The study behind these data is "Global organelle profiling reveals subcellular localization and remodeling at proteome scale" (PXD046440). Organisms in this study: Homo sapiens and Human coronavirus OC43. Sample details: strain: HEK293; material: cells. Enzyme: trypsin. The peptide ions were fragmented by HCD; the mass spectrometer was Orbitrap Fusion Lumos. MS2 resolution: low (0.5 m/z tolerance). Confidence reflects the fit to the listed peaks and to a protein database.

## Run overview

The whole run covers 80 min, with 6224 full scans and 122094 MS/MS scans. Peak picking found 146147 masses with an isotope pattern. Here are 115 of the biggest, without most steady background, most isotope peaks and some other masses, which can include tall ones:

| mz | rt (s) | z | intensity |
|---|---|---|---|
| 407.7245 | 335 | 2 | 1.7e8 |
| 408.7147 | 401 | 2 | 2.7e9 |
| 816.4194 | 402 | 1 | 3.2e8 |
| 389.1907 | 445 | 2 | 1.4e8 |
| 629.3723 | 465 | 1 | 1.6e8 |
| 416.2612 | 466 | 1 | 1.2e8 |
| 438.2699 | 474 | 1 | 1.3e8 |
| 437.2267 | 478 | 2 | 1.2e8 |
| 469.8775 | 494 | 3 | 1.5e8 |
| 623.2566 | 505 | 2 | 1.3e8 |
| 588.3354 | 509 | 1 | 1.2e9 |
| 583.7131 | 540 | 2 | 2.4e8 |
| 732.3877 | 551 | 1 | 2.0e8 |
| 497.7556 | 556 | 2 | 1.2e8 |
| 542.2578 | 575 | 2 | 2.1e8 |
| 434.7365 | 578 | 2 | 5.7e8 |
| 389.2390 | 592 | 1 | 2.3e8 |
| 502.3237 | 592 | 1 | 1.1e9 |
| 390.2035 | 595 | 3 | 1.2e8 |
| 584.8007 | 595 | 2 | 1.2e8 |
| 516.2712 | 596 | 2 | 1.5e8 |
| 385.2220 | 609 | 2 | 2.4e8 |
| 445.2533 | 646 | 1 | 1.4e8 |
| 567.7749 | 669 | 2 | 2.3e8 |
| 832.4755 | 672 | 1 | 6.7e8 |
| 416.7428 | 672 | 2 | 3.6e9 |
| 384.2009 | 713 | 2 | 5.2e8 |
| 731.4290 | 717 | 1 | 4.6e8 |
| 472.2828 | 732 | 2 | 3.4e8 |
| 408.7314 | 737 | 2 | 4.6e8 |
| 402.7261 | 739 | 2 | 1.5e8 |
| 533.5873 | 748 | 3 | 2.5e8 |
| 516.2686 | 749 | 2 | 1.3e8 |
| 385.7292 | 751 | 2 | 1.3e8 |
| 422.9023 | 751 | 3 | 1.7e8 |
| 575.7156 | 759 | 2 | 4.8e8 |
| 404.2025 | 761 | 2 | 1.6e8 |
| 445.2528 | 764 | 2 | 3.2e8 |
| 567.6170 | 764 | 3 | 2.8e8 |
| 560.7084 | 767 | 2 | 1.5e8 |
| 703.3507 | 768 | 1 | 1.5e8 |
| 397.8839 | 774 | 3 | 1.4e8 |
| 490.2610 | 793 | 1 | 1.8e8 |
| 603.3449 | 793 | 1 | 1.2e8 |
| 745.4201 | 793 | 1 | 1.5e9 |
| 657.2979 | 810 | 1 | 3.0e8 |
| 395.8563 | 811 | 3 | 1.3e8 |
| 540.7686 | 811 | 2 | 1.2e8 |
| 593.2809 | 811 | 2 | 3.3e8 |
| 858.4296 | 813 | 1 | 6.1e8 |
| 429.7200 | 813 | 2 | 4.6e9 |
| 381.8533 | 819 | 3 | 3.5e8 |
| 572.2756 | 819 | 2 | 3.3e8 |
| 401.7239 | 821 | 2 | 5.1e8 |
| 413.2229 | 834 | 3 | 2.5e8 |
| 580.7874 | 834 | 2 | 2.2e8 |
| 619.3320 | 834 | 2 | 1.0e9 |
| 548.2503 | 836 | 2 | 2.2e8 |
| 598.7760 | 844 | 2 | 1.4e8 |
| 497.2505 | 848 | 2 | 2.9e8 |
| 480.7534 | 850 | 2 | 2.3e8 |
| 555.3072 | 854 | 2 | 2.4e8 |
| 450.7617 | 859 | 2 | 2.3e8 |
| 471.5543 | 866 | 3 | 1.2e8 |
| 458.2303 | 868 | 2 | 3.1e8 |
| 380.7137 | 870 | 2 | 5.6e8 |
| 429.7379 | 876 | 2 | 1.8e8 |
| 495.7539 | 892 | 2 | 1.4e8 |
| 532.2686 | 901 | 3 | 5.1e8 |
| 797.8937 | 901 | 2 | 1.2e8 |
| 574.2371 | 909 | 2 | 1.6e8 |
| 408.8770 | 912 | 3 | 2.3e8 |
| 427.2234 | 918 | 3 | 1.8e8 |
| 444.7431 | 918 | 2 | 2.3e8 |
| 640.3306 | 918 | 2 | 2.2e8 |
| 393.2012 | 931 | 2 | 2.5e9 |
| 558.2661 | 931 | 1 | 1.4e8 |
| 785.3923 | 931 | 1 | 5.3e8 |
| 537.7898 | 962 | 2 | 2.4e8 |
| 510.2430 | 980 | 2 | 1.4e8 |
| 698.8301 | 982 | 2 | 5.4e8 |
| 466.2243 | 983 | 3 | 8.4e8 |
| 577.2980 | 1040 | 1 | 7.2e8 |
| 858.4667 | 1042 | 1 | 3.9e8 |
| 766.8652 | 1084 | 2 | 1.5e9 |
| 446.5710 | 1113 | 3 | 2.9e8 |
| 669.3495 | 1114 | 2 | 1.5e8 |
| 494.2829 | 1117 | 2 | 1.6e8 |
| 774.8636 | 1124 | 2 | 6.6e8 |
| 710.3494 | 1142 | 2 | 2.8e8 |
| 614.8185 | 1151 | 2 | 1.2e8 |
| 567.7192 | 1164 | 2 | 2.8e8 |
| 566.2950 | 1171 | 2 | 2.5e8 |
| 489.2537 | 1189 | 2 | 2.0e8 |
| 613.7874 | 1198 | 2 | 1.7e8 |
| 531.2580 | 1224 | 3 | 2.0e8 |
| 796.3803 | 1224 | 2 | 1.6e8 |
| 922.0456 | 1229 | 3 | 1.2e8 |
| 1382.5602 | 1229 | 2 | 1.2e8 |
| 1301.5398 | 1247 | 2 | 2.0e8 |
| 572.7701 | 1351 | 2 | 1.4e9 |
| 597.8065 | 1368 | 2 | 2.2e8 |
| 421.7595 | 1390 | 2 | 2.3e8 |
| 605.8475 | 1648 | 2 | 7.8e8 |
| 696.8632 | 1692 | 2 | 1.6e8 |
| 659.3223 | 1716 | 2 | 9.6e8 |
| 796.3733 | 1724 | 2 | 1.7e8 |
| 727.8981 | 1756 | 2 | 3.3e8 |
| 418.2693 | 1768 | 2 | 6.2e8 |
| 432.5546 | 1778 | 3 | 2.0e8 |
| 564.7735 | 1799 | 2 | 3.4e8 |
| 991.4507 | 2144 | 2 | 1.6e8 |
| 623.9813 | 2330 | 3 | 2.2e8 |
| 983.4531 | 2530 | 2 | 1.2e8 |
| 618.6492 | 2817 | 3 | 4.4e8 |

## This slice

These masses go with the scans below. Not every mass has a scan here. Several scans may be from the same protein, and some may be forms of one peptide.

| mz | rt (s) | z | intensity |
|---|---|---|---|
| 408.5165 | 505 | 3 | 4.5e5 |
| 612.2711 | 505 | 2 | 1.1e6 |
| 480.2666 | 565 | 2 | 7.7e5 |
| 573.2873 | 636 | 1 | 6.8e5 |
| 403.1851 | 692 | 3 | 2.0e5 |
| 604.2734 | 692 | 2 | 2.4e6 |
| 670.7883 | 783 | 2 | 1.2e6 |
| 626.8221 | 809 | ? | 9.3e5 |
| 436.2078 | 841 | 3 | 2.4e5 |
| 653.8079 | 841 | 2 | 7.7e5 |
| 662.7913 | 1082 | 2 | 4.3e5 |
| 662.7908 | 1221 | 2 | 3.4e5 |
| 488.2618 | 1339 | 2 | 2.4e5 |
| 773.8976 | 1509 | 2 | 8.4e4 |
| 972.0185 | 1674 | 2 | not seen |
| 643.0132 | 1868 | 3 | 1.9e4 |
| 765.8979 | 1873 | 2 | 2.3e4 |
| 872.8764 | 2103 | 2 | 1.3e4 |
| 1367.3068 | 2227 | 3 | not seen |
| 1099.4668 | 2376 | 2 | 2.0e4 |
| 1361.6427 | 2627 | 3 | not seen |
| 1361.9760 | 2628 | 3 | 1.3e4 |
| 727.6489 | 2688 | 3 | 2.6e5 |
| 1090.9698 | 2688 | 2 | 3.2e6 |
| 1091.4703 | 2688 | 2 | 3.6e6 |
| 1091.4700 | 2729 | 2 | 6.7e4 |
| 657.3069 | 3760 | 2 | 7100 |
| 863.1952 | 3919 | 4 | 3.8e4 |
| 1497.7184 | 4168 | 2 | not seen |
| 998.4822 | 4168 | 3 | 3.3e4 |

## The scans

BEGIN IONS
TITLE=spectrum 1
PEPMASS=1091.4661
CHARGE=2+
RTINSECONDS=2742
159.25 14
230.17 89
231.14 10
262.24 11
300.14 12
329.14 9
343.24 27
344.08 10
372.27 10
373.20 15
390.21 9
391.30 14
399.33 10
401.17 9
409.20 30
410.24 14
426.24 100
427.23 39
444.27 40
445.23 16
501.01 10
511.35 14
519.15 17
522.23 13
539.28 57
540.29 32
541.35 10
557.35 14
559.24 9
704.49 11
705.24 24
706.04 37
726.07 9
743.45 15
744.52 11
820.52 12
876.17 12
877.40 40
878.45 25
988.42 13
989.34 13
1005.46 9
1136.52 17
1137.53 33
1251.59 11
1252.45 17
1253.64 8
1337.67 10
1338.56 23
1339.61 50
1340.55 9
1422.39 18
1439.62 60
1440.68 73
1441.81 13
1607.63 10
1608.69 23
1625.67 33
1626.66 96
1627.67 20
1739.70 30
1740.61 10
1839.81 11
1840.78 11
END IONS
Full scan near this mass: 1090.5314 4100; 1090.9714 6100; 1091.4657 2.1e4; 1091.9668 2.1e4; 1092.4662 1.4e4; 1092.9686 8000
Sequences that fit:
#1 DNLTLWTSDMQGDGEEQN[Deamidated]K	probable, 90%
#2 DNLTLWTSDMQGDGEEQ[Deamidated]NK	outside chance, 5%
Too few site-determining ions to place the modification firmly.
Annotation for the leading candidate: 159.25 [imm(W)]; 230.17 [b2]; 262.24 [y2]; 343.24 [b3]; 372.27 [y3-H2O]; 373.20 [y3-NH3]; 390.21 [y3]; 426.24 [b4-H2O]; 427.23 [b4-H2O isotope]; 444.27 [b4]; 445.23 [b4 isotope]; 519.15 [y4]; 539.28 [b5-H2O]; 557.35 [b5]; 705.24 [y6]; 743.45 [b6]; 820.52 [y7]; 877.40 [y8]; 878.45 [y8 isotope]; 988.42 [y9-NH3]; 1005.46 [y9]; 1136.52 [y10]; 1251.59 [y11]; 1338.56 [y12]; 1439.62 [y13]; 1607.63 [y14-H2O]; 1608.69 [y14-NH3]; 1625.67 [y14]; 1839.81 [y16]; 1840.78 [y16 isotope]

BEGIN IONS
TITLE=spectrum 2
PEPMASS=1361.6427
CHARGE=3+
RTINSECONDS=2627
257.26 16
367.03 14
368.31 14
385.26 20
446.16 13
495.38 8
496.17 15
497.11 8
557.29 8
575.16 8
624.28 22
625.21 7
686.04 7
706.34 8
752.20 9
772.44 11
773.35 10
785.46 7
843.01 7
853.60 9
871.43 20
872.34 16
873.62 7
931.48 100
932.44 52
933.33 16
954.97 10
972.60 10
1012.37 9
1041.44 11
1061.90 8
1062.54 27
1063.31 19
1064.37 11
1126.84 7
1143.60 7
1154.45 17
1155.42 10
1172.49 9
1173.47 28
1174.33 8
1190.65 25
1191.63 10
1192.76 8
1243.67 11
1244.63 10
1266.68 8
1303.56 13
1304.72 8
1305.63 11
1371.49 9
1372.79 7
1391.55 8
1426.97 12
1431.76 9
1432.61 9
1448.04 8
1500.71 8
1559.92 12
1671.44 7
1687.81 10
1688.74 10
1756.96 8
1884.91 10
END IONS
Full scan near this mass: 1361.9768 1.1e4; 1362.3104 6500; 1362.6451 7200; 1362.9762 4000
Sequences that fit:
#1 TQHEEFVTSLAQQQQQQQQQQQQLQMPQMEAEVK	secure, 99%
Annotation: 367.03 [b3]; 446.16 [y4]; 496.17 [b4]; 557.29 [y5-H2O]; 575.16 [y5]; 706.34 [y6]; 772.44 [b6]; 871.43 [b7]; 931.48 [y8]; 932.44 [y8 isotope]; 972.60 [b8 or y16^2+]; 1041.44 [b9-H2O]; 1062.54 [y9]; 1154.45 [b10-H2O]; 1155.42 [b10-H2O isotope]; 1172.49 [b10]; 1173.47 [y10-NH3]; 1174.33 [y10-NH3 isotope]; 1190.65 [y10]; 1191.63 [y10 isotope]; 1243.67 [b11]; 1244.63 [b11 isotope]; 1303.56 [y11]; 1304.72 [y11 isotope]; 1371.49 [b12]; 1431.76 [y12]; 1432.61 [y12 isotope]; 1559.92 [y13]; 1687.81 [y14]; 1688.74 [y14 isotope]

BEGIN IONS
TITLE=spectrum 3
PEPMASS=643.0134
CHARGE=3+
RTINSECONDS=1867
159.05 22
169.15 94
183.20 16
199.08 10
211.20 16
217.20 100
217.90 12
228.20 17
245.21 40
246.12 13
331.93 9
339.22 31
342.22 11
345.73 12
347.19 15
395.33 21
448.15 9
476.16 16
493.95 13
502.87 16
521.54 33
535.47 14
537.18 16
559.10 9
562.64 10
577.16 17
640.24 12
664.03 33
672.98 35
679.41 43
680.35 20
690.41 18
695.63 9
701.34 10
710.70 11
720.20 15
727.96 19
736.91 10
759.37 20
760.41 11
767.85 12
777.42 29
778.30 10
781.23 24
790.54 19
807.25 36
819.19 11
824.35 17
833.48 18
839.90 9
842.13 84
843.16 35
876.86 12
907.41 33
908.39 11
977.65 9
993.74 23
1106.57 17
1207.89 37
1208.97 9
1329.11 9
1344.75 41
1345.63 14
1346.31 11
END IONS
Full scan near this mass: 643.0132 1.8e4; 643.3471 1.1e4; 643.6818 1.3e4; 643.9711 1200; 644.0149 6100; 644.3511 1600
Sequences that fit:
#1 IMPIQHTLSVQSASSTVK	secure, 99%
Annotation: 217.20 [a2]; 217.90 [y4^2+]; 245.21 [b2]; 342.22 [b3]; 347.19 [y3]; 521.54 [y5]; 664.03 [y13-H2O^2+]; 672.98 [y13^2+]; 679.41 [y7]; 680.35 [y7 isotope]; 736.91 [y14^2+]; 807.25 [y8]; 842.13 [y16^2+]; 907.41 [y17^2+]; 993.74 [y10]; 1106.57 [y11]; 1207.89 [y12]; 1208.97 [y12 isotope]; 1344.75 [y13]; 1345.63 [y13 isotope]

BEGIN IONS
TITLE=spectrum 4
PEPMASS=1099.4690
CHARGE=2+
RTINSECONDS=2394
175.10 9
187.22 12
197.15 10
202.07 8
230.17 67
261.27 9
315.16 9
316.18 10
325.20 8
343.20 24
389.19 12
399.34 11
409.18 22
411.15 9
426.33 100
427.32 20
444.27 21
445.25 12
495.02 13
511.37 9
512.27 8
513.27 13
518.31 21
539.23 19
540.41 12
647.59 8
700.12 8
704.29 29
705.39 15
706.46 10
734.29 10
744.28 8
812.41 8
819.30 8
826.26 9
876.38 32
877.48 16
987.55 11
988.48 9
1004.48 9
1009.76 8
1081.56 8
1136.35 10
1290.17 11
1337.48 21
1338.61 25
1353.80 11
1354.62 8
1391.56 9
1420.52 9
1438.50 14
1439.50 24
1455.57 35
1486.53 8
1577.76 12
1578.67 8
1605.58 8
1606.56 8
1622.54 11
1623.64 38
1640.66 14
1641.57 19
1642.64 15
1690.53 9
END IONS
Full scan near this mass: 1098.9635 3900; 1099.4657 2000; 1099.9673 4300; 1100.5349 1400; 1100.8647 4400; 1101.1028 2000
Sequences that fit:
#1 DNLTLWTSDM[Oxidation]QGDGEEQNK selected as M+1	favoured, 80%
#2 DNLTLWTSDM[Oxidation]Q[Deamidated]GDGEEQNK	outside chance, 10%
Either deamidation, or the instrument picked a heavier isotope.
Annotation for the leading candidate: 202.07 [a2]; 230.17 [b2]; 261.27 [y2]; 315.16 [a3]; 325.20 [b3-H2O]; 343.20 [b3]; 389.19 [y3]; 426.33 [b4-H2O]; 444.27 [b4]; 518.31 [y4]; 539.23 [b5-H2O]; 704.29 [y6]; 705.39 [y6 isotope]; 819.30 [y7]; 876.38 [y8]; 877.48 [y8 isotope]; 1004.48 [y9]; 1623.64 [y14-NH3]; 1640.66 [y14]

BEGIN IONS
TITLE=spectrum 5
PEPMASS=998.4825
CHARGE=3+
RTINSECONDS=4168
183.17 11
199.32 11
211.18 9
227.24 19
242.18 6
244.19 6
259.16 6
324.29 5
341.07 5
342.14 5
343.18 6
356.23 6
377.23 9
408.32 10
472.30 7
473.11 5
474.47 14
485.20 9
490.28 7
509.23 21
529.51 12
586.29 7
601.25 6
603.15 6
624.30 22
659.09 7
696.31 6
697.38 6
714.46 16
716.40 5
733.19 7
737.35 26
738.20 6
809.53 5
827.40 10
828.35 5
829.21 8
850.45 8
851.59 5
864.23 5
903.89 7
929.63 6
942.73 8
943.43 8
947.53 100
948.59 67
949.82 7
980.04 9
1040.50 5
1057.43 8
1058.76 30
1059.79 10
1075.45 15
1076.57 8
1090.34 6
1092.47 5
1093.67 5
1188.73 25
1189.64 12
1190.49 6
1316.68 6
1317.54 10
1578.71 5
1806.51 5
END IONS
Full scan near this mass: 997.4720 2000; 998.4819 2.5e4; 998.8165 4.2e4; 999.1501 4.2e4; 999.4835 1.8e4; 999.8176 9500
Sequences that fit:
#1 LLEETQLDMNEFDNLLQPIIDTC[Carbamidomethyl]TK	secure, 99%
Annotation: 199.32 [a2]; 227.24 [b2]; 356.23 [b3]; 408.32 [y3]; 474.47 [y8^2+]; 485.20 [b4]; 509.23 [y4]; 586.29 [b5]; 624.30 [y5]; 696.31 [b6-H2O]; 714.46 [b6]; 737.35 [y6]; 738.20 [y6 isotope]; 809.53 [b7-H2O]; 827.40 [b7]; 828.35 [b7 isotope]; 850.45 [y7]; 851.59 [y7 isotope]; 929.63 [y8-H2O]; 942.73 [b8]; 947.53 [y8]; 948.59 [y8 isotope]; 1057.43 [y9-H2O]; 1075.45 [y9]; 1076.57 [y9 isotope]; 1188.73 [y10]; 1189.64 [y10 isotope]; 1316.68 [b11]; 1578.71 [b13]

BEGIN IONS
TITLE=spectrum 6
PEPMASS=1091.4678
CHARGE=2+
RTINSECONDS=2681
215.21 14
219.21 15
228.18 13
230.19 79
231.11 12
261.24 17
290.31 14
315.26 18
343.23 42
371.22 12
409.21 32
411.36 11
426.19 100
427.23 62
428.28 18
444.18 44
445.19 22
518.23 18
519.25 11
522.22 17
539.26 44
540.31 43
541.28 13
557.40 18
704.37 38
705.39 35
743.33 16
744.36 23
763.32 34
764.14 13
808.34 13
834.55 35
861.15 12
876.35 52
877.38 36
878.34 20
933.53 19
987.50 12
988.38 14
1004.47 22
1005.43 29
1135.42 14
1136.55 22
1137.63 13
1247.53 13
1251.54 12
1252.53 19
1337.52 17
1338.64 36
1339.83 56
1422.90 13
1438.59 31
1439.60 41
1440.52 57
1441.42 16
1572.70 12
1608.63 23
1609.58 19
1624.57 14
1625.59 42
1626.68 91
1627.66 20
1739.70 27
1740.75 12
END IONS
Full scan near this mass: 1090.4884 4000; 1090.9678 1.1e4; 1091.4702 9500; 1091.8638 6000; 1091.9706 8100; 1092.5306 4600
Same precursor as scan 1. A modification may sit on another residue here, which would move the fragments between the two sites. The peaks in common include that scan's b5, b6, y9, y10, y11, y12, y13 and y14.
Sequences that fit:
#1 DNLTLWTSDMQ[Deamidated]GDGEEQNK	favoured, 75%
#2 DNLTLWTSDMQGDGEEQ[Deamidated]NK	outside chance, 10%
#3 anything else	outside chance, 15%
Too few site-determining ions to place the modification firmly.
Annotation for the leading candidate: 230.19 [b2]; 261.24 [y2]; 315.26 [a3]; 343.23 [b3]; 371.22 [y3-H2O]; 426.19 [b4-H2O]; 444.18 [b4]; 518.23 [y4]; 539.26 [b5-H2O]; 557.40 [b5]; 704.37 [y6]; 743.33 [b6]; 861.15 [y15-H2O^2+]; 876.35 [y8]; 877.38 [y8 isotope]; 987.50 [y9-H2O]; 988.38 [y9-NH3]; 1005.43 [y9]; 1136.55 [y10]; 1137.63 [y10 isotope]; 1251.54 [y11]; 1338.64 [y12]; 1439.60 [y13]; 1608.63 [y14-NH3]; 1609.58 [y14-NH3 isotope]; 1625.59 [y14]

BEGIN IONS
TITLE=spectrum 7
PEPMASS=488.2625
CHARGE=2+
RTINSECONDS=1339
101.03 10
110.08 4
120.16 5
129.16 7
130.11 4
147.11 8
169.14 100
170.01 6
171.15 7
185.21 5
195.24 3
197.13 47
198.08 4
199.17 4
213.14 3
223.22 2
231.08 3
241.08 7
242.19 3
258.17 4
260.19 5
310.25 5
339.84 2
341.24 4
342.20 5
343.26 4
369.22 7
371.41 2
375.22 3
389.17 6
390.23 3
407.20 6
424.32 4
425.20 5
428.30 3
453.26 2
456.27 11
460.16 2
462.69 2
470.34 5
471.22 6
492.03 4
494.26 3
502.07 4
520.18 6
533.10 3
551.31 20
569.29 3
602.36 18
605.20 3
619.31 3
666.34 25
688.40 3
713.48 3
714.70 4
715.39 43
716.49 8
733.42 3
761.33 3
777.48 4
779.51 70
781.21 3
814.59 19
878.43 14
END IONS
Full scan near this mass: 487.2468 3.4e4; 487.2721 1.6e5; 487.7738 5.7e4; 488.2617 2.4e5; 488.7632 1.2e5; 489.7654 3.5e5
Sequences that fit:
#1 PVIDGSM[Oxidation]LK	secure, 99%
Annotation: 129.16 [y1-H2O]; 147.11 [y1]; 169.14 [a2]; 197.13 [b2]; 260.19 [y2]; 310.25 [b3]; 425.20 [b4]; 494.26 [y4]; 551.31 [y5]; 569.29 [b6]; 666.34 [y6]; 688.40 [a7]; 761.33 [y7-H2O]; 779.51 [y7]; 878.43 [y8]

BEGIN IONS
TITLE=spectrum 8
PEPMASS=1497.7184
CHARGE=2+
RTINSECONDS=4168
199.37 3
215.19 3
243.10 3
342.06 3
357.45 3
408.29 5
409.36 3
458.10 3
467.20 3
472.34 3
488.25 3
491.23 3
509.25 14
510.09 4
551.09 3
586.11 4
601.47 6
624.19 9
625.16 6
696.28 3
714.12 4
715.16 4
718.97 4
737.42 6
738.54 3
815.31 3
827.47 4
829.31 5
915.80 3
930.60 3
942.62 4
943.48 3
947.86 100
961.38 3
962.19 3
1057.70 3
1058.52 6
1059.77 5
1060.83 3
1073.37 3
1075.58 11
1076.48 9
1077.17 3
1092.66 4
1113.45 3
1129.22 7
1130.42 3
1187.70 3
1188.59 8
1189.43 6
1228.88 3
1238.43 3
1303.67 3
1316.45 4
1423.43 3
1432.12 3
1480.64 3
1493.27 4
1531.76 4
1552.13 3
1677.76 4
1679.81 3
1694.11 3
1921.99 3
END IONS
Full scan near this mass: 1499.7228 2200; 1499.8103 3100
Relative to scan 5, the neutral mass is about 1.00 Da heavier. Shared peaks include that scan's b11, y3, y4, y5, y6, y8, y9 and y10.
Sequences that fit:
#1 LLEETQLDMNEFDN[Deamidated]LLQPIIDTC[Carbamidomethyl]TK	favoured, 70%
#2 LLEETQLDMNEFDNLLQ[Deamidated]PIIDTC[Carbamidomethyl]TK	outside chance, 10%
#3 LLEETQLDMNEFDNLLQPIIDTC[Carbamidomethyl]TK selected as M+1	outside chance, 5%
Annotation for the leading candidate: 199.37 [a2]; 408.29 [y3]; 467.20 [b4-H2O]; 491.23 [y4-H2O]; 509.25 [y4]; 510.09 [y4 isotope]; 624.19 [y5]; 696.28 [b6-H2O]; 737.42 [y6]; 738.54 [y6 isotope]; 827.47 [b7]; 930.60 [y8-NH3]; 942.62 [b8]; 943.48 [b8 isotope]; 947.86 [y8]; 1057.70 [y9-H2O]; 1058.52 [y9-NH3]; 1073.37 [b9]; 1075.58 [y9]; 1076.48 [y9 isotope]; 1187.70 [b10]; 1188.59 [y10]; 1189.43 [y10 isotope]; 1316.45 [b11]; 1531.76 [y13]; 1921.99 [y16]

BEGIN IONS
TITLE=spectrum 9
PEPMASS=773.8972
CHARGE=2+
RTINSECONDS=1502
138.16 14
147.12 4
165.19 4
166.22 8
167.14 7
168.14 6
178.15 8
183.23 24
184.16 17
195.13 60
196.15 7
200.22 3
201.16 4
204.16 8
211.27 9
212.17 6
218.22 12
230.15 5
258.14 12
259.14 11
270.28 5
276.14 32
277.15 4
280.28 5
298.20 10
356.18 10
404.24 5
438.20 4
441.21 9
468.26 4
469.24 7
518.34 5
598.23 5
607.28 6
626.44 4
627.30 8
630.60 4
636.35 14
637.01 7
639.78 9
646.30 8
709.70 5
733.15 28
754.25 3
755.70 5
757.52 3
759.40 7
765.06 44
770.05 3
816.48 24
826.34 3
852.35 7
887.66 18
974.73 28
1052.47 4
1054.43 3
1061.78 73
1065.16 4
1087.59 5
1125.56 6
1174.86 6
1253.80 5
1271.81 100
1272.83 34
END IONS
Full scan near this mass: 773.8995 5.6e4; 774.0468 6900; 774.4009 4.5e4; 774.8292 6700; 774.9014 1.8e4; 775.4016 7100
Sequences that fit:
#1 QM[Oxidation]PLSSAGLQNSVAK	secure, 99%
Annotation: 147.12 [y1]; 200.22 [y2-H2O]; 201.16 [y2-NH3]; 218.22 [y2]; 258.14 [b2-H2O]; 276.14 [b2]; 356.18 [b3-NH3]; 404.24 [y4]; 468.26 [b4-H2O]; 469.24 [b4-NH3]; 518.34 [y5]; 636.35 [y13^2+]; 646.30 [y6]; 759.40 [y7]; 765.06 [precursor-H2O^2+]; 816.48 [y8]; 887.66 [y9]; 974.73 [y10]; 1061.78 [y11]; 1125.56 [b11-H2O]; 1174.86 [y12]; 1253.80 [y13-H2O]; 1271.81 [y13]; 1272.83 [y13 isotope]

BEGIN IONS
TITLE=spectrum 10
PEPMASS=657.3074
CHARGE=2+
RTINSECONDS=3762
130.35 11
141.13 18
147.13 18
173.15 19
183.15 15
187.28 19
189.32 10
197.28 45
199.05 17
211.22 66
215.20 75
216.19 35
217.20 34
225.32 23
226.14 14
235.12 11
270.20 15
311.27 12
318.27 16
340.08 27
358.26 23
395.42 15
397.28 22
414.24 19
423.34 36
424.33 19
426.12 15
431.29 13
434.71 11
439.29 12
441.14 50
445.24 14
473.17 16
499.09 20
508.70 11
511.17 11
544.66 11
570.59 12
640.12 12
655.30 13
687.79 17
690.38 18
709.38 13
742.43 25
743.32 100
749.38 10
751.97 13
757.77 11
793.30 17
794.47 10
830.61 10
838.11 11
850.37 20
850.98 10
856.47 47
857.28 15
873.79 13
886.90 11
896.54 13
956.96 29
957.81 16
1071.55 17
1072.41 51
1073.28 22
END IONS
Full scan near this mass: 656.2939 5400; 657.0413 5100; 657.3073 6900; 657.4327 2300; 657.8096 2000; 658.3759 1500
Sequences that fit:
#1 ELDTLSEESYK	secure, 99%
Annotation: 147.13 [y1]; 215.20 [a2]; 358.26 [b3]; 397.28 [y3]; 431.29 [a4]; 655.30 [y5]; 742.43 [y6]; 1071.55 [y9]

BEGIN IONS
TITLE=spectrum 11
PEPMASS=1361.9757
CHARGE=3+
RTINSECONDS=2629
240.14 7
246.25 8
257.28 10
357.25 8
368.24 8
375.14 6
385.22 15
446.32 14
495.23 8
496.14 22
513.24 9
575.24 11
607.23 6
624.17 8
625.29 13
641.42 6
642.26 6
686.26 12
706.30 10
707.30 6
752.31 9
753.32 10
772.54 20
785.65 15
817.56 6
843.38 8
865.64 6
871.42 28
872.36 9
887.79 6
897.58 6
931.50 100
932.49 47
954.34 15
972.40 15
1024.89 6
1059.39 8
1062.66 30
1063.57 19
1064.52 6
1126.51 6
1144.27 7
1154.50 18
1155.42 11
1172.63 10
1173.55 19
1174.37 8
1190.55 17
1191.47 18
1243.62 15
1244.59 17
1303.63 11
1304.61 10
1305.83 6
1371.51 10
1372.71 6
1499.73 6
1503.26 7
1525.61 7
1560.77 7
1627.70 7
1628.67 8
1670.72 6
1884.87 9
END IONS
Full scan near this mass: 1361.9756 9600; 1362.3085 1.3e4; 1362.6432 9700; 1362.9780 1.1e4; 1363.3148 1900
Sequences that fit:
#1 TQHEEFVTSLAQQQQQQQQQQQQLQMPQ[Deamidated]MEAEVK	outside chance, 20%
#2 TQHEEFVTSLAQQQQQQQQQQQQLQMPQMEAEVK selected as M+1	outside chance, 15%
#3 TQHEEFVTSLAQQQQQQQQQQQ[Deamidated]QLQMPQMEAEVK	outside chance, 10%
#4 TQHEEFVTSLAQQQQQQQQQQQQ[Deamidated]LQMPQMEAEVK	outside chance, 10%
#5 anything else	uncertain, 45%
Annotation for the leading candidate: 246.25 [y2]; 357.25 [y3-H2O]; 375.14 [y3]; 446.32 [y4]; 496.14 [b4]; 575.24 [y5]; 607.23 [b5-H2O]; 625.29 [b5]; 686.26 [b12^2+]; 706.30 [y6]; 772.54 [b6]; 817.56 [y7-H2O]; 843.38 [a7]; 871.42 [b7]; 872.36 [b7 isotope]; 954.34 [b8-H2O]; 972.40 [b8]; 1059.39 [b9]; 1154.50 [b10-H2O]; 1155.42 [b10-H2O isotope]; 1172.63 [b10]; 1173.55 [y10-H2O]; 1174.37 [y10-H2O isotope]; 1191.47 [y10]; 1243.62 [b11]; 1371.51 [b12]; 1372.71 [b12 isotope]; 1499.73 [b13]; 1560.77 [y13]; 1627.70 [b14]; 1628.67 [b14 isotope]; 1670.72 [y14-H2O]

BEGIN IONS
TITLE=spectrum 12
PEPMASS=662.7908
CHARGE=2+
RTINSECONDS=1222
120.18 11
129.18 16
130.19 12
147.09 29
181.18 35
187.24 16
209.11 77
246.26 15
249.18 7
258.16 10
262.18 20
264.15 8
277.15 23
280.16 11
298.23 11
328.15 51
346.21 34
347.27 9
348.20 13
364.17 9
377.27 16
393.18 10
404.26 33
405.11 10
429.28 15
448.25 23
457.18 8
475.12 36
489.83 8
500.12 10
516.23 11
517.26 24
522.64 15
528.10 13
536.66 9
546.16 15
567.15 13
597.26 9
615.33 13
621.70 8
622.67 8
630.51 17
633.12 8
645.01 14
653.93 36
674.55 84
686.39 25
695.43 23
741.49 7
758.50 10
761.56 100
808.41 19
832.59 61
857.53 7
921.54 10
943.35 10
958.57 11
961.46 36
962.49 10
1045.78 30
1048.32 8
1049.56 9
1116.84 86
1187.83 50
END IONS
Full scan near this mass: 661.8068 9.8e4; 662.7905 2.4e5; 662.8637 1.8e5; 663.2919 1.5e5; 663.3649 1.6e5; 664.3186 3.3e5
Sequences that fit:
#1 ESM[Oxidation]EASPEAMVK	secure, 99%
Annotation: 129.18 [y1-H2O]; 147.09 [y1]; 246.26 [y2]; 346.21 [b3-H2O]; 364.17 [b3]; 377.27 [y3]; 448.25 [y4]; 475.12 [b4-H2O]; 546.16 [b5-H2O]; 633.12 [b6-H2O]; 653.93 [precursor-H2O^2+]; 674.55 [y6]; 761.56 [y7]; 832.59 [y8]; 961.46 [y9]; 962.49 [y9 isotope]

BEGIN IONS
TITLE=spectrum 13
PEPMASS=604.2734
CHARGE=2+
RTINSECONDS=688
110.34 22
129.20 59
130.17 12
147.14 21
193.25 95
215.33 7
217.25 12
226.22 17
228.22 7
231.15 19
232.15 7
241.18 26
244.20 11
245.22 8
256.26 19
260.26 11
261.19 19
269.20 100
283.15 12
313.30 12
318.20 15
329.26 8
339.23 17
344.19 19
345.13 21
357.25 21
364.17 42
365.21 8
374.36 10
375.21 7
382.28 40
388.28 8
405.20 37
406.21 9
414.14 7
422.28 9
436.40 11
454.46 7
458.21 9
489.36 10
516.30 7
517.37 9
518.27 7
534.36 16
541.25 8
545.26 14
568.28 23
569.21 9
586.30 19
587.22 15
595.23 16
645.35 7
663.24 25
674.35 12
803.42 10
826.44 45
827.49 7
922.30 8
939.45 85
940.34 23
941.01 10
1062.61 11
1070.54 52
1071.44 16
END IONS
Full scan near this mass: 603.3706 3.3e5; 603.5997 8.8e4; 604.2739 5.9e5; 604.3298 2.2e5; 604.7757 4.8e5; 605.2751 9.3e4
Sequences that fit:
#1 HMIYEESGNK	secure, 99%
Annotation: 129.20 [y1-H2O]; 147.14 [y1]; 241.18 [a2]; 244.20 [y2-NH3]; 261.19 [y2]; 269.20 [b2]; 318.20 [y3]; 364.17 [b3-H2O]; 365.21 [b3-H2O isotope]; 382.28 [b3]; 388.28 [y4-NH3]; 405.20 [y4]; 406.21 [y4 isotope]; 516.30 [y5-H2O]; 517.37 [a4 or y5-NH3]; 534.36 [y5]; 545.26 [b4]; 595.23 [precursor-H2O^2+]; 645.35 [y6-H2O]; 663.24 [y6]; 674.35 [b5]; 803.42 [b6]; 826.44 [y7]; 827.49 [y7 isotope]; 939.45 [y8]; 940.34 [y8 isotope]; 1070.54 [y9]; 1071.44 [y9 isotope]

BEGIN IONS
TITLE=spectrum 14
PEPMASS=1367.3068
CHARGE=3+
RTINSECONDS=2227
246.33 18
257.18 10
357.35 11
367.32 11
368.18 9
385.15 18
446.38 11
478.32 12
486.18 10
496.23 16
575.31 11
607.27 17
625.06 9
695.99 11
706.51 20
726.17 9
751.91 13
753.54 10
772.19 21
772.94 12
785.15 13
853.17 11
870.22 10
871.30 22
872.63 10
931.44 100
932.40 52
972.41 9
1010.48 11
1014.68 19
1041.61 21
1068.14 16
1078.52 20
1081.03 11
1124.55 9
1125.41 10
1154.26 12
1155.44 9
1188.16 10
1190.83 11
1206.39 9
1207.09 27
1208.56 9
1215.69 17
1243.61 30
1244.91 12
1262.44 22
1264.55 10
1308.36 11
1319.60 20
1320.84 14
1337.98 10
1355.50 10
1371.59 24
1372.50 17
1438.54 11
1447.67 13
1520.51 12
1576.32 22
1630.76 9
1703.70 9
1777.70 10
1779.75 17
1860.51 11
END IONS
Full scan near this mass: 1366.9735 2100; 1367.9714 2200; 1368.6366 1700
Sequences that fit:
#1 TQHEEFVTSLAQQQQQQQQQQQQLQM[Oxidation]PQMEAEVK selected as M+1	uncertain, 50%
#2 anything else	uncertain, 50%
Annotation: 246.33 [y2]; 367.32 [b3]; 446.38 [y4]; 496.23 [b4]; 575.31 [y5]; 607.27 [b5-H2O]; 625.06 [b5]; 706.51 [y6]; 772.19 [b6]; 871.30 [b7]; 931.44 [y8]; 932.40 [y8 isotope]; 972.41 [b8]; 1041.61 [b9-H2O]; 1078.52 [y9]; 1206.39 [y10]; 1243.61 [b11]; 1262.44 [b21^2+]; 1319.60 [y11]; 1371.59 [b12]; 1372.50 [b12 isotope]; 1447.67 [y12]; 1703.70 [y14]

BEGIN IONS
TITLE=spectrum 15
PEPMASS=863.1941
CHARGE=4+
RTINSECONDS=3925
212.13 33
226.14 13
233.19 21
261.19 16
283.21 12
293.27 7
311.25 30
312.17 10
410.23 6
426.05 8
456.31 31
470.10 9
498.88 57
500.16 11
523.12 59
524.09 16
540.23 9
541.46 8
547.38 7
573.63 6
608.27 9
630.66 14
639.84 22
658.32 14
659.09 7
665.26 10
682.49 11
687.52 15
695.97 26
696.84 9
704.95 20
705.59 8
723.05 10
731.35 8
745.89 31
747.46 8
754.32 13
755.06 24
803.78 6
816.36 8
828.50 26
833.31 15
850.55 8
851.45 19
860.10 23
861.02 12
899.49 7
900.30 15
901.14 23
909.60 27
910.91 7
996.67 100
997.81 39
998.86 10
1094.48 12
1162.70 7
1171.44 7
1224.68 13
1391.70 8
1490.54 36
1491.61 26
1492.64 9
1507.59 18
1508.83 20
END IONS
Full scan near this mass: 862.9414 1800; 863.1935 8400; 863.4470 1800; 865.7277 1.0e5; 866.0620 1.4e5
Sequences that fit:
#1 QGPPHINHDDPSLVPNVPYFDLPAGLMAPLVK selected as M+1	uncertain, 40%
#2 Q[Deamidated]GPPHINHDDPSLVPNVPYFDLPAGLMAPLVK	outside chance, 20%
#3 QGPPHINHDDPSLVPN[Deamidated]VPYFDLPAGLMAPLVK	outside chance, 15%
#4 QGPPHIN[Deamidated]HDDPSLVPNVPYFDLPAGLMAPLVK	outside chance, 10%
#5 anything else	outside chance, 15%
Annotation for the leading candidate: 283.21 [b3]; 456.31 [y4]; 498.88 [b9^2+ or y10^2+]; 500.16 [b5-NH3]; 573.63 [b16^3+]; 658.32 [y6]; 704.95 [b13^2+]; 754.32 [b14^2+ or y7-NH3]; 816.36 [y15^2+]; 828.50 [y8]; 860.10 [b16^2+]; 899.49 [y9]; 909.60 [b17^2+]; 996.67 [y10]; 997.81 [y10 isotope]; 1094.48 [b10-NH3]; 1224.68 [y12]; 1391.70 [b13-NH3]; 1507.59 [b14]

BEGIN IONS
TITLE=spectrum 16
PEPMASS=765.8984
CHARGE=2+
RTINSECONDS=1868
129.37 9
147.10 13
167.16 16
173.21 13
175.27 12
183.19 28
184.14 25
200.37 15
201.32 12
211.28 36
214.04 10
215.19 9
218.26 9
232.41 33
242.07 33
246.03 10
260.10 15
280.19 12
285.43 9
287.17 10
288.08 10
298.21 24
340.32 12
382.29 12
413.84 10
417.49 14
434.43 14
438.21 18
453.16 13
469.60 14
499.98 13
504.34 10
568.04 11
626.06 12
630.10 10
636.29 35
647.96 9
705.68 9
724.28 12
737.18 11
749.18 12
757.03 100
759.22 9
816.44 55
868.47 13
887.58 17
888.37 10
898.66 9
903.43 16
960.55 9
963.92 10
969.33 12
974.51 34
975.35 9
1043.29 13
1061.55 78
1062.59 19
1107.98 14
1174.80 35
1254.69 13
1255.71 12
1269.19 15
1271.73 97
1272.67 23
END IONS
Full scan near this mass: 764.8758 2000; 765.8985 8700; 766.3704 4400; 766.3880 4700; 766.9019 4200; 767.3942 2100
Compared with scan 9, this peptide measures about 16.00 Da lighter. Shared peaks include scan 9's y2, y8, y9, y10, y11, y12, y13 and y13^2+. Shifted by that mass: scan 9's b2 to 260.10.
Sequences that fit:
#1 QMPLSSAGLQNSVAK	secure, 99%
Annotation: 147.10 [y1]; 218.26 [y2]; 242.07 [b2-H2O]; 260.10 [b2]; 453.16 [b4-NH3]; 636.29 [y13^2+]; 757.03 [precursor-H2O^2+]; 816.44 [y8]; 868.47 [b9-NH3]; 887.58 [y9]; 974.51 [y10]; 975.35 [y10 isotope]; 1061.55 [y11]; 1062.59 [y11 isotope]; 1174.80 [y12]; 1254.69 [y13-NH3]; 1255.71 [y13-NH3 isotope]; 1271.73 [y13]; 1272.67 [y13 isotope]

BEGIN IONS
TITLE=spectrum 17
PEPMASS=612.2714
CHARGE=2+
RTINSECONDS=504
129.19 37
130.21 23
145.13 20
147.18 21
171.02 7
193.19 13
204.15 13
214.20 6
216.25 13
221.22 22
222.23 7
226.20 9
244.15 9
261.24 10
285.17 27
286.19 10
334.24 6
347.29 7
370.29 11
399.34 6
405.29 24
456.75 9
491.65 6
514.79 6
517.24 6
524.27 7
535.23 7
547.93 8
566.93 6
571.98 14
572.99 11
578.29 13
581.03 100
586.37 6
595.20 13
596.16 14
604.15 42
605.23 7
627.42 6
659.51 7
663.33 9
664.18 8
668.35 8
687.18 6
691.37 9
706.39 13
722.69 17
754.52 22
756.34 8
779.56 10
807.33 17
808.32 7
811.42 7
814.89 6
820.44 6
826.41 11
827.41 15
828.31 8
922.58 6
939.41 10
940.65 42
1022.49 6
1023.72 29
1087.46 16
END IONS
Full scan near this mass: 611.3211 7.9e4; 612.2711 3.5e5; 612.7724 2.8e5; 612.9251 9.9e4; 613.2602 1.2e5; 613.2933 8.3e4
Against scan 13, the neutral mass is about 16.00 Da heavier. Shared peaks include scan 13's y1, y2, y4, y6, y7 and y8. Shifted by that mass: that scan's b2 to 285.17.
Sequences that fit:
#1 HM[Oxidation]IYEESGNK	secure, 99%
Annotation: 129.19 [y1-H2O]; 147.18 [y1]; 244.15 [y2-NH3]; 261.24 [y2]; 285.17 [b2]; 370.29 [a3]; 405.29 [y4]; 517.24 [y5-NH3]; 604.15 [precursor-NH3^2+]; 663.33 [y6]; 826.41 [y7]; 922.58 [y8-NH3]; 939.41 [y8]

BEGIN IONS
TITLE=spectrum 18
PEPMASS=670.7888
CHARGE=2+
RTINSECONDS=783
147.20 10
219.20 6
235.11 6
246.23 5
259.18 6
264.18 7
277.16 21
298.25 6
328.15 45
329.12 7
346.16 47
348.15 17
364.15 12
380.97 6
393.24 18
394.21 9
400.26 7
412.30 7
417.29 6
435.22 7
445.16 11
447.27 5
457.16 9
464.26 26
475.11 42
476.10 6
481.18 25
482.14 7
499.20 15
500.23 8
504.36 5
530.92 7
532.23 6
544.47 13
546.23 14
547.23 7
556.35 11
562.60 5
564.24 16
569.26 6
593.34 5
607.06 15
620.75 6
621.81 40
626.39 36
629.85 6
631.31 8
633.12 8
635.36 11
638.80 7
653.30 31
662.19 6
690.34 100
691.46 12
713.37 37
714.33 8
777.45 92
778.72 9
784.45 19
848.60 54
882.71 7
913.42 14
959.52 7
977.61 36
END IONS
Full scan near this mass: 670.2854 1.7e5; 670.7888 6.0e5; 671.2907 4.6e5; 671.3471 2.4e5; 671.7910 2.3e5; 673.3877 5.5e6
Compared with scan 12, this peptide measures about 16.00 Da heavier. Shared peaks include scan 12's b3, y1 and y2. Moved by the same mass: scan 12's y3 to 393.24, y4 to 464.26, y6 to 690.34, y7 to 777.45, y8 to 848.60.
Sequences that fit:
#1 ESM[Oxidation]EASPEAM[Oxidation]VK	secure, 99%
Annotation: 147.20 [y1]; 246.23 [y2]; 346.16 [b3-H2O]; 364.15 [b3]; 393.24 [y3]; 447.27 [y4-NH3]; 464.26 [y4]; 475.11 [b4-H2O]; 476.10 [b4-H2O isotope]; 546.23 [b5-H2O]; 564.24 [b5]; 593.34 [y5]; 690.34 [y6]; 691.46 [y6 isotope]; 777.45 [y7]; 848.60 [y8]; 959.52 [y9-H2O]; 977.61 [y9]

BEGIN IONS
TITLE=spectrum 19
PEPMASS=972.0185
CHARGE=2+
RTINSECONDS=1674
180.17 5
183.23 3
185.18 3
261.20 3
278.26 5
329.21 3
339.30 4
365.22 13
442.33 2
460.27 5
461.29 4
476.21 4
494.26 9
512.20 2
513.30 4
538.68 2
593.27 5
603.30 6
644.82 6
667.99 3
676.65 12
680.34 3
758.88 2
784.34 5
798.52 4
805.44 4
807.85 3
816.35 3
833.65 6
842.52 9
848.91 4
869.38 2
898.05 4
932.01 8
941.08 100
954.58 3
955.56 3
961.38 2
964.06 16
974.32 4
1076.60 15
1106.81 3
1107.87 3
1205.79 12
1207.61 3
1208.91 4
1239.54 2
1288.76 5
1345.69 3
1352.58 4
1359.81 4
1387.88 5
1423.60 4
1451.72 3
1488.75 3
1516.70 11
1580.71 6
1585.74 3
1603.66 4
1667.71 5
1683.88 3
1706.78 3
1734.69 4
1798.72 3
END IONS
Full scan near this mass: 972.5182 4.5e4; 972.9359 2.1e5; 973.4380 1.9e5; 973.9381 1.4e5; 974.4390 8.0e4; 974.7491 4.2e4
Relative to scan 3, this peptide measures about 16.00 Da heavier. The peaks in common include scan 3's y11 and y12. Shifted by that mass: that scan's b2 to 261.20.
Sequences that fit:
#1 IM[Oxidation]PIQHTLSVQSASSTVK	favoured, 65%
#2 LAKGRQQTVQEAIEESR	outside chance, 15%
#3 anything else	outside chance, 20%
More than one peptide fits the precursor and some of the fragments.
Annotation for the leading candidate: 261.20 [b2]; 329.21 [y3-H2O]; 676.65 [b12^2+]; 1106.81 [y11]; 1207.61 [y12]; 1585.74 [y15]

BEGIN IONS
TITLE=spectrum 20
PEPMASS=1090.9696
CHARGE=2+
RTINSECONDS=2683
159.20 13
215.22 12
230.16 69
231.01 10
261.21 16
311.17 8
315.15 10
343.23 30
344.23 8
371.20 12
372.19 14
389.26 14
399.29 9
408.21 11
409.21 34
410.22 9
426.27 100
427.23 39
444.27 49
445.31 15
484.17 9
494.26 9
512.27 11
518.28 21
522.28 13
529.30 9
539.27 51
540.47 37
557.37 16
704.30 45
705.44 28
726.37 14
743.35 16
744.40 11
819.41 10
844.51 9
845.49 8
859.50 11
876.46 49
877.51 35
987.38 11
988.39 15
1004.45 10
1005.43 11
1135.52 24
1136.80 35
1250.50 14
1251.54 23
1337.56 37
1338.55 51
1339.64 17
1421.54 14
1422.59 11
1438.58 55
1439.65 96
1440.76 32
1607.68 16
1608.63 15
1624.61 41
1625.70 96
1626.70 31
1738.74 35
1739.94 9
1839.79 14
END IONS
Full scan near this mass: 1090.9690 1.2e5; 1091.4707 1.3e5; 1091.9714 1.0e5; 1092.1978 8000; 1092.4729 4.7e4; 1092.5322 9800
Compared with scan 1, the neutral mass is about 0.99 Da lighter. The peaks in common include scan 1's b2, b3, b4, b5 and b6.
Sequences that fit:
#1 DNLTLWTSDMQGDGEEQNK	secure, 99%
Annotation: 159.20 [imm(W)]; 230.16 [b2]; 261.21 [y2]; 315.15 [a3]; 343.23 [b3]; 371.20 [y3-H2O]; 372.19 [y3-NH3]; 389.26 [y3]; 426.27 [b4-H2O]; 427.23 [b4-H2O isotope]; 444.27 [b4]; 445.31 [b4 isotope]; 518.28 [y4]; 529.30 [a5]; 539.27 [b5-H2O]; 557.37 [b5]; 704.30 [y6]; 726.37 [b6-NH3]; 743.35 [b6]; 819.41 [y7]; 844.51 [b7]; 876.46 [y8]; 877.51 [y8 isotope]; 987.38 [y9-NH3]; 1004.45 [y9]; 1135.52 [y10]; 1250.50 [y11]; 1337.56 [y12]; 1421.54 [y13-NH3]; 1422.59 [y13-NH3 isotope]; 1438.58 [y13]; 1607.68 [y14-NH3]; 1608.63 [y14-NH3 isotope]; 1624.61 [y14]

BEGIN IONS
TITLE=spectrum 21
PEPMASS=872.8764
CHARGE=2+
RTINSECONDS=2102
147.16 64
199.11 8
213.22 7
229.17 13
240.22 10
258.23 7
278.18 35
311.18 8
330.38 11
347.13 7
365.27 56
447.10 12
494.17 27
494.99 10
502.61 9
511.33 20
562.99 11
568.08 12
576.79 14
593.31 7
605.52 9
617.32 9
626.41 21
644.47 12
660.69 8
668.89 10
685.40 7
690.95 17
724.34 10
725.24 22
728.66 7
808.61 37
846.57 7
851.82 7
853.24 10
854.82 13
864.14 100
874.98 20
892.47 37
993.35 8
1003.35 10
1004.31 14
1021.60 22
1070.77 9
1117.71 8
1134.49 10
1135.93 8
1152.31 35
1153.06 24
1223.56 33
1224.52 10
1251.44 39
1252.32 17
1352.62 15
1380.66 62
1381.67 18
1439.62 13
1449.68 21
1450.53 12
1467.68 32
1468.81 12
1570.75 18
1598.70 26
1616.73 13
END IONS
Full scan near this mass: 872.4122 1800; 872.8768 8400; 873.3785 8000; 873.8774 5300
Sequences that fit:
#1 EQAERYDEMVESMK	secure, 99%
Annotation: 147.16 [y1]; 240.22 [b2-H2O]; 258.23 [b2]; 278.18 [y2]; 311.18 [b3-H2O]; 347.13 [y3-H2O]; 365.27 [y3]; 494.17 [y4]; 494.99 [y4 isotope]; 511.33 [b8^2+]; 576.79 [b9^2+]; 593.31 [y5]; 626.41 [b10^2+]; 644.47 [y10^2+]; 690.95 [b11^2+]; 724.34 [y6]; 808.61 [y13^2+]; 864.14 [precursor-H2O^2+]; 892.47 [b7]; 993.35 [a8]; 1021.60 [b8]; 1134.49 [b9-H2O]; 1223.56 [a10]; 1251.44 [b10]; 1252.32 [b10 isotope]; 1352.62 [a11]; 1380.66 [b11]; 1381.67 [b11 isotope]; 1439.62 [a12]; 1449.68 [b12-H2O]; 1450.53 [b12-H2O isotope]; 1467.68 [b12]; 1468.81 [b12 isotope]; 1570.75 [a13]; 1598.70 [b13]

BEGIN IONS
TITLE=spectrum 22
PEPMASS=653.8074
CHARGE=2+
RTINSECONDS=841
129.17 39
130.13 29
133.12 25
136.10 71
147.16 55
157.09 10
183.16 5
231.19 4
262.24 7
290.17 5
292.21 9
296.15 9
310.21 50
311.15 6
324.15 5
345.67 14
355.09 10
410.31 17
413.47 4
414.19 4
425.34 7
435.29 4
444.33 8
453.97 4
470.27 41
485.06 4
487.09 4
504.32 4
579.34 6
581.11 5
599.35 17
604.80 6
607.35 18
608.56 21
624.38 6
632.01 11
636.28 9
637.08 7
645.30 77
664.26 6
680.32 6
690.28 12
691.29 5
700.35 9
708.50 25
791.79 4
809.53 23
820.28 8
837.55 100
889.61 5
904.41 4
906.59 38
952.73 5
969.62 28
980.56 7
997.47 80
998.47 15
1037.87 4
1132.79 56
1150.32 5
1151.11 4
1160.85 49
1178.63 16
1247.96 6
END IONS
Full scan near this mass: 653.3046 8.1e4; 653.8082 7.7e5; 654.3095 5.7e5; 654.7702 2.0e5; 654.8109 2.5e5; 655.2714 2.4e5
Sequences that fit:
#1 RLSSYTEC[Carbamidomethyl]YK	secure, 99%
Annotation: 129.17 [a1]; 136.10 [imm(Y)]; 147.16 [y1]; 292.21 [y2-H2O]; 310.21 [y2]; 444.33 [b4]; 470.27 [y3]; 579.34 [a5]; 599.35 [y4]; 607.35 [b5]; 700.35 [y5]; 708.50 [b6]; 837.55 [b7]; 980.56 [b8-NH3]; 997.47 [b8]; 998.47 [b8 isotope]

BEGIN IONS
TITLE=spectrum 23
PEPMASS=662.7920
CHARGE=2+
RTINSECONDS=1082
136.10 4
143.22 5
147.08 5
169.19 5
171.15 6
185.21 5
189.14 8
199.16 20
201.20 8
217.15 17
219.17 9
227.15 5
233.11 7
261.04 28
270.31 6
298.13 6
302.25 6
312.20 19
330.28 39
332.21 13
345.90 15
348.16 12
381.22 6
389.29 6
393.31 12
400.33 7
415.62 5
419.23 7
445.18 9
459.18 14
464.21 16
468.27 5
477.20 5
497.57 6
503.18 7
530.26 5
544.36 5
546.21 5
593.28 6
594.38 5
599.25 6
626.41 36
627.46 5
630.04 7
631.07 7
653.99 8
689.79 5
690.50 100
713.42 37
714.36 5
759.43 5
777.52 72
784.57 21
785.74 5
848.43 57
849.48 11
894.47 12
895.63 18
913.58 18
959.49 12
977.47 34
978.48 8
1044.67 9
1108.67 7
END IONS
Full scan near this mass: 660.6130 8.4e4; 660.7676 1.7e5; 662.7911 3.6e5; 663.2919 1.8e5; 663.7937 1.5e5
Compared with scan 18, this peptide measures about 15.99 Da lighter. The peaks in common include that scan's y1, y3, y4, y5, y6, y7, y8 and y9. Moved by the same mass: that scan's b3 to 348.16.
Sequences that fit:
#1 ESMEASPEAM[Oxidation]VK	secure, 99%
Annotation: 147.08 [y1]; 189.14 [a2]; 199.16 [b2-H2O]; 217.15 [b2]; 330.28 [b3-H2O]; 345.90 [y6^2+]; 348.16 [b3]; 389.29 [y7^2+]; 393.31 [y3]; 459.18 [b4-H2O]; 464.21 [y4]; 477.20 [b4]; 530.26 [b5-H2O]; 593.28 [y5]; 653.99 [precursor-H2O^2+]; 690.50 [y6]; 759.43 [y7-H2O]; 777.52 [y7]; 848.43 [y8]; 849.48 [y8 isotope]; 959.49 [y9-H2O]; 977.47 [y9]; 978.48 [y9 isotope]; 1108.67 [y10]

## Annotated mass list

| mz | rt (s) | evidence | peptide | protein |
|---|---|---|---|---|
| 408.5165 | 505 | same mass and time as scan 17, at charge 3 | HM[Oxidation]IYEESGNK | MAP7D3 |
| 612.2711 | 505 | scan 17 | HM[Oxidation]IYEESGNK | MAP7D3 |
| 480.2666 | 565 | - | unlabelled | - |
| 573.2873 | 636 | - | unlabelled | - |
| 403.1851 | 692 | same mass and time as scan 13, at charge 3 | HMIYEESGNK | MAP7D3 |
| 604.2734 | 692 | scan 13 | HMIYEESGNK | MAP7D3 |
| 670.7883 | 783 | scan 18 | ESM[Oxidation]EASPEAM[Oxidation]VK | MAP7D3 |
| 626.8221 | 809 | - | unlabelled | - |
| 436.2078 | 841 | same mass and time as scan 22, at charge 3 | RLSSYTEC[Carbamidomethyl]YK | MAP7D3 |
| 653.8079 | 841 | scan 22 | RLSSYTEC[Carbamidomethyl]YK | MAP7D3 |
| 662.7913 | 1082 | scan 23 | ESMEASPEAM[Oxidation]VK | MAP7D3 |
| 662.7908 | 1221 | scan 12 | ESM[Oxidation]EASPEAMVK | MAP7D3 |
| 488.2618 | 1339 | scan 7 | PVIDGSM[Oxidation]LK | MAP7D3 |
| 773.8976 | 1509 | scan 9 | QM[Oxidation]PLSSAGLQNSVAK | MAP7D3 |
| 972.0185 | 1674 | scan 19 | IM[Oxidation]PIQHTLSVQSASSTVK (uncertain) | MAP7D3, if the peptide is right |
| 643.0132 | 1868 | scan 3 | IMPIQHTLSVQSASSTVK | MAP7D3 |
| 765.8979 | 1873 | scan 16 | QMPLSSAGLQNSVAK | MAP7D3 |
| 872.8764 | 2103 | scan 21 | EQAERYDEMVESMK | YWHAE |
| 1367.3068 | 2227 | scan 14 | TQHEEFVTSLAQQQQQQQQQQQQLQM[Oxidation]PQMEAEVK selected as M+1 (only a guess) | CHERP, if the peptide is right |
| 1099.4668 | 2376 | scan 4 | DNLTLWTSDM[Oxidation]QGDGEEQNK selected as M+1 (uncertain) | YWHAE |
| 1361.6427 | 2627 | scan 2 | TQHEEFVTSLAQQQQQQQQQQQQLQMPQMEAEVK | CHERP |
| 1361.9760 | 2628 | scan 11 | TQHEEFVTSLAQQQQQQQQQQQQLQMPQ[Deamidated]MEAEVK (only a guess) | CHERP, if the peptide is right |
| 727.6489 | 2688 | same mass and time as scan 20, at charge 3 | DNLTLWTSDMQGDGEEQNK | YWHAE |
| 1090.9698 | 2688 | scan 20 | DNLTLWTSDMQGDGEEQNK | YWHAE |
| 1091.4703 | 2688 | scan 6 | DNLTLWTSDMQ[Deamidated]GDGEEQNK (site uncertain) | YWHAE |
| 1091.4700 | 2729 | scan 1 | DNLTLWTSDMQGDGEEQN[Deamidated]K (site uncertain) | YWHAE |
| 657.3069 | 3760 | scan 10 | ELDTLSEESYK | YWHAE (or a close relative) |
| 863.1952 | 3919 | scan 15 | QGPPHINHDDPSLVPNVPYFDLPAGLMAPLVK selected as M+1 (modification uncertain) | CHERP |
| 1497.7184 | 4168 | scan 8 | LLEETQLDMNEFDN[Deamidated]LLQPIIDTC[Carbamidomethyl]TK (modification uncertain) | CHERP |
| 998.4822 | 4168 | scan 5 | LLEETQLDMNEFDNLLQPIIDTC[Carbamidomethyl]TK | CHERP |

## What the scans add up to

- Scans 1, 4, 6, 10, 20 and 21: 3 peptides of 14-3-3 protein epsilon (YWHAE, P62258). These scans cover residues 15-28, 205-215 and 226-244 of its 255 residues. 1 of the peptides could also come from a close relative.
- Scans 2, 5, 8 and 15: 3 peptides of Calcium homeostasis endoplasmic reticulum protein (CHERP, Q8IWX8). These scans cover residues 146-170, 319-352 and 629-660 of its 916 residues. Scans 11 and 14 may belong here too.
- Scans 3, 7, 9, 12, 13, 16, 17, 18, 22 and 23: 6 peptides of MAP7 domain-containing protein 3 (MAP7D3, Q8IWC1). These scans cover residues 56-64, 199-213, 436-447, 487-496, 542-559 and 579-588 of its 876 residues. Scan 19 may belong here too.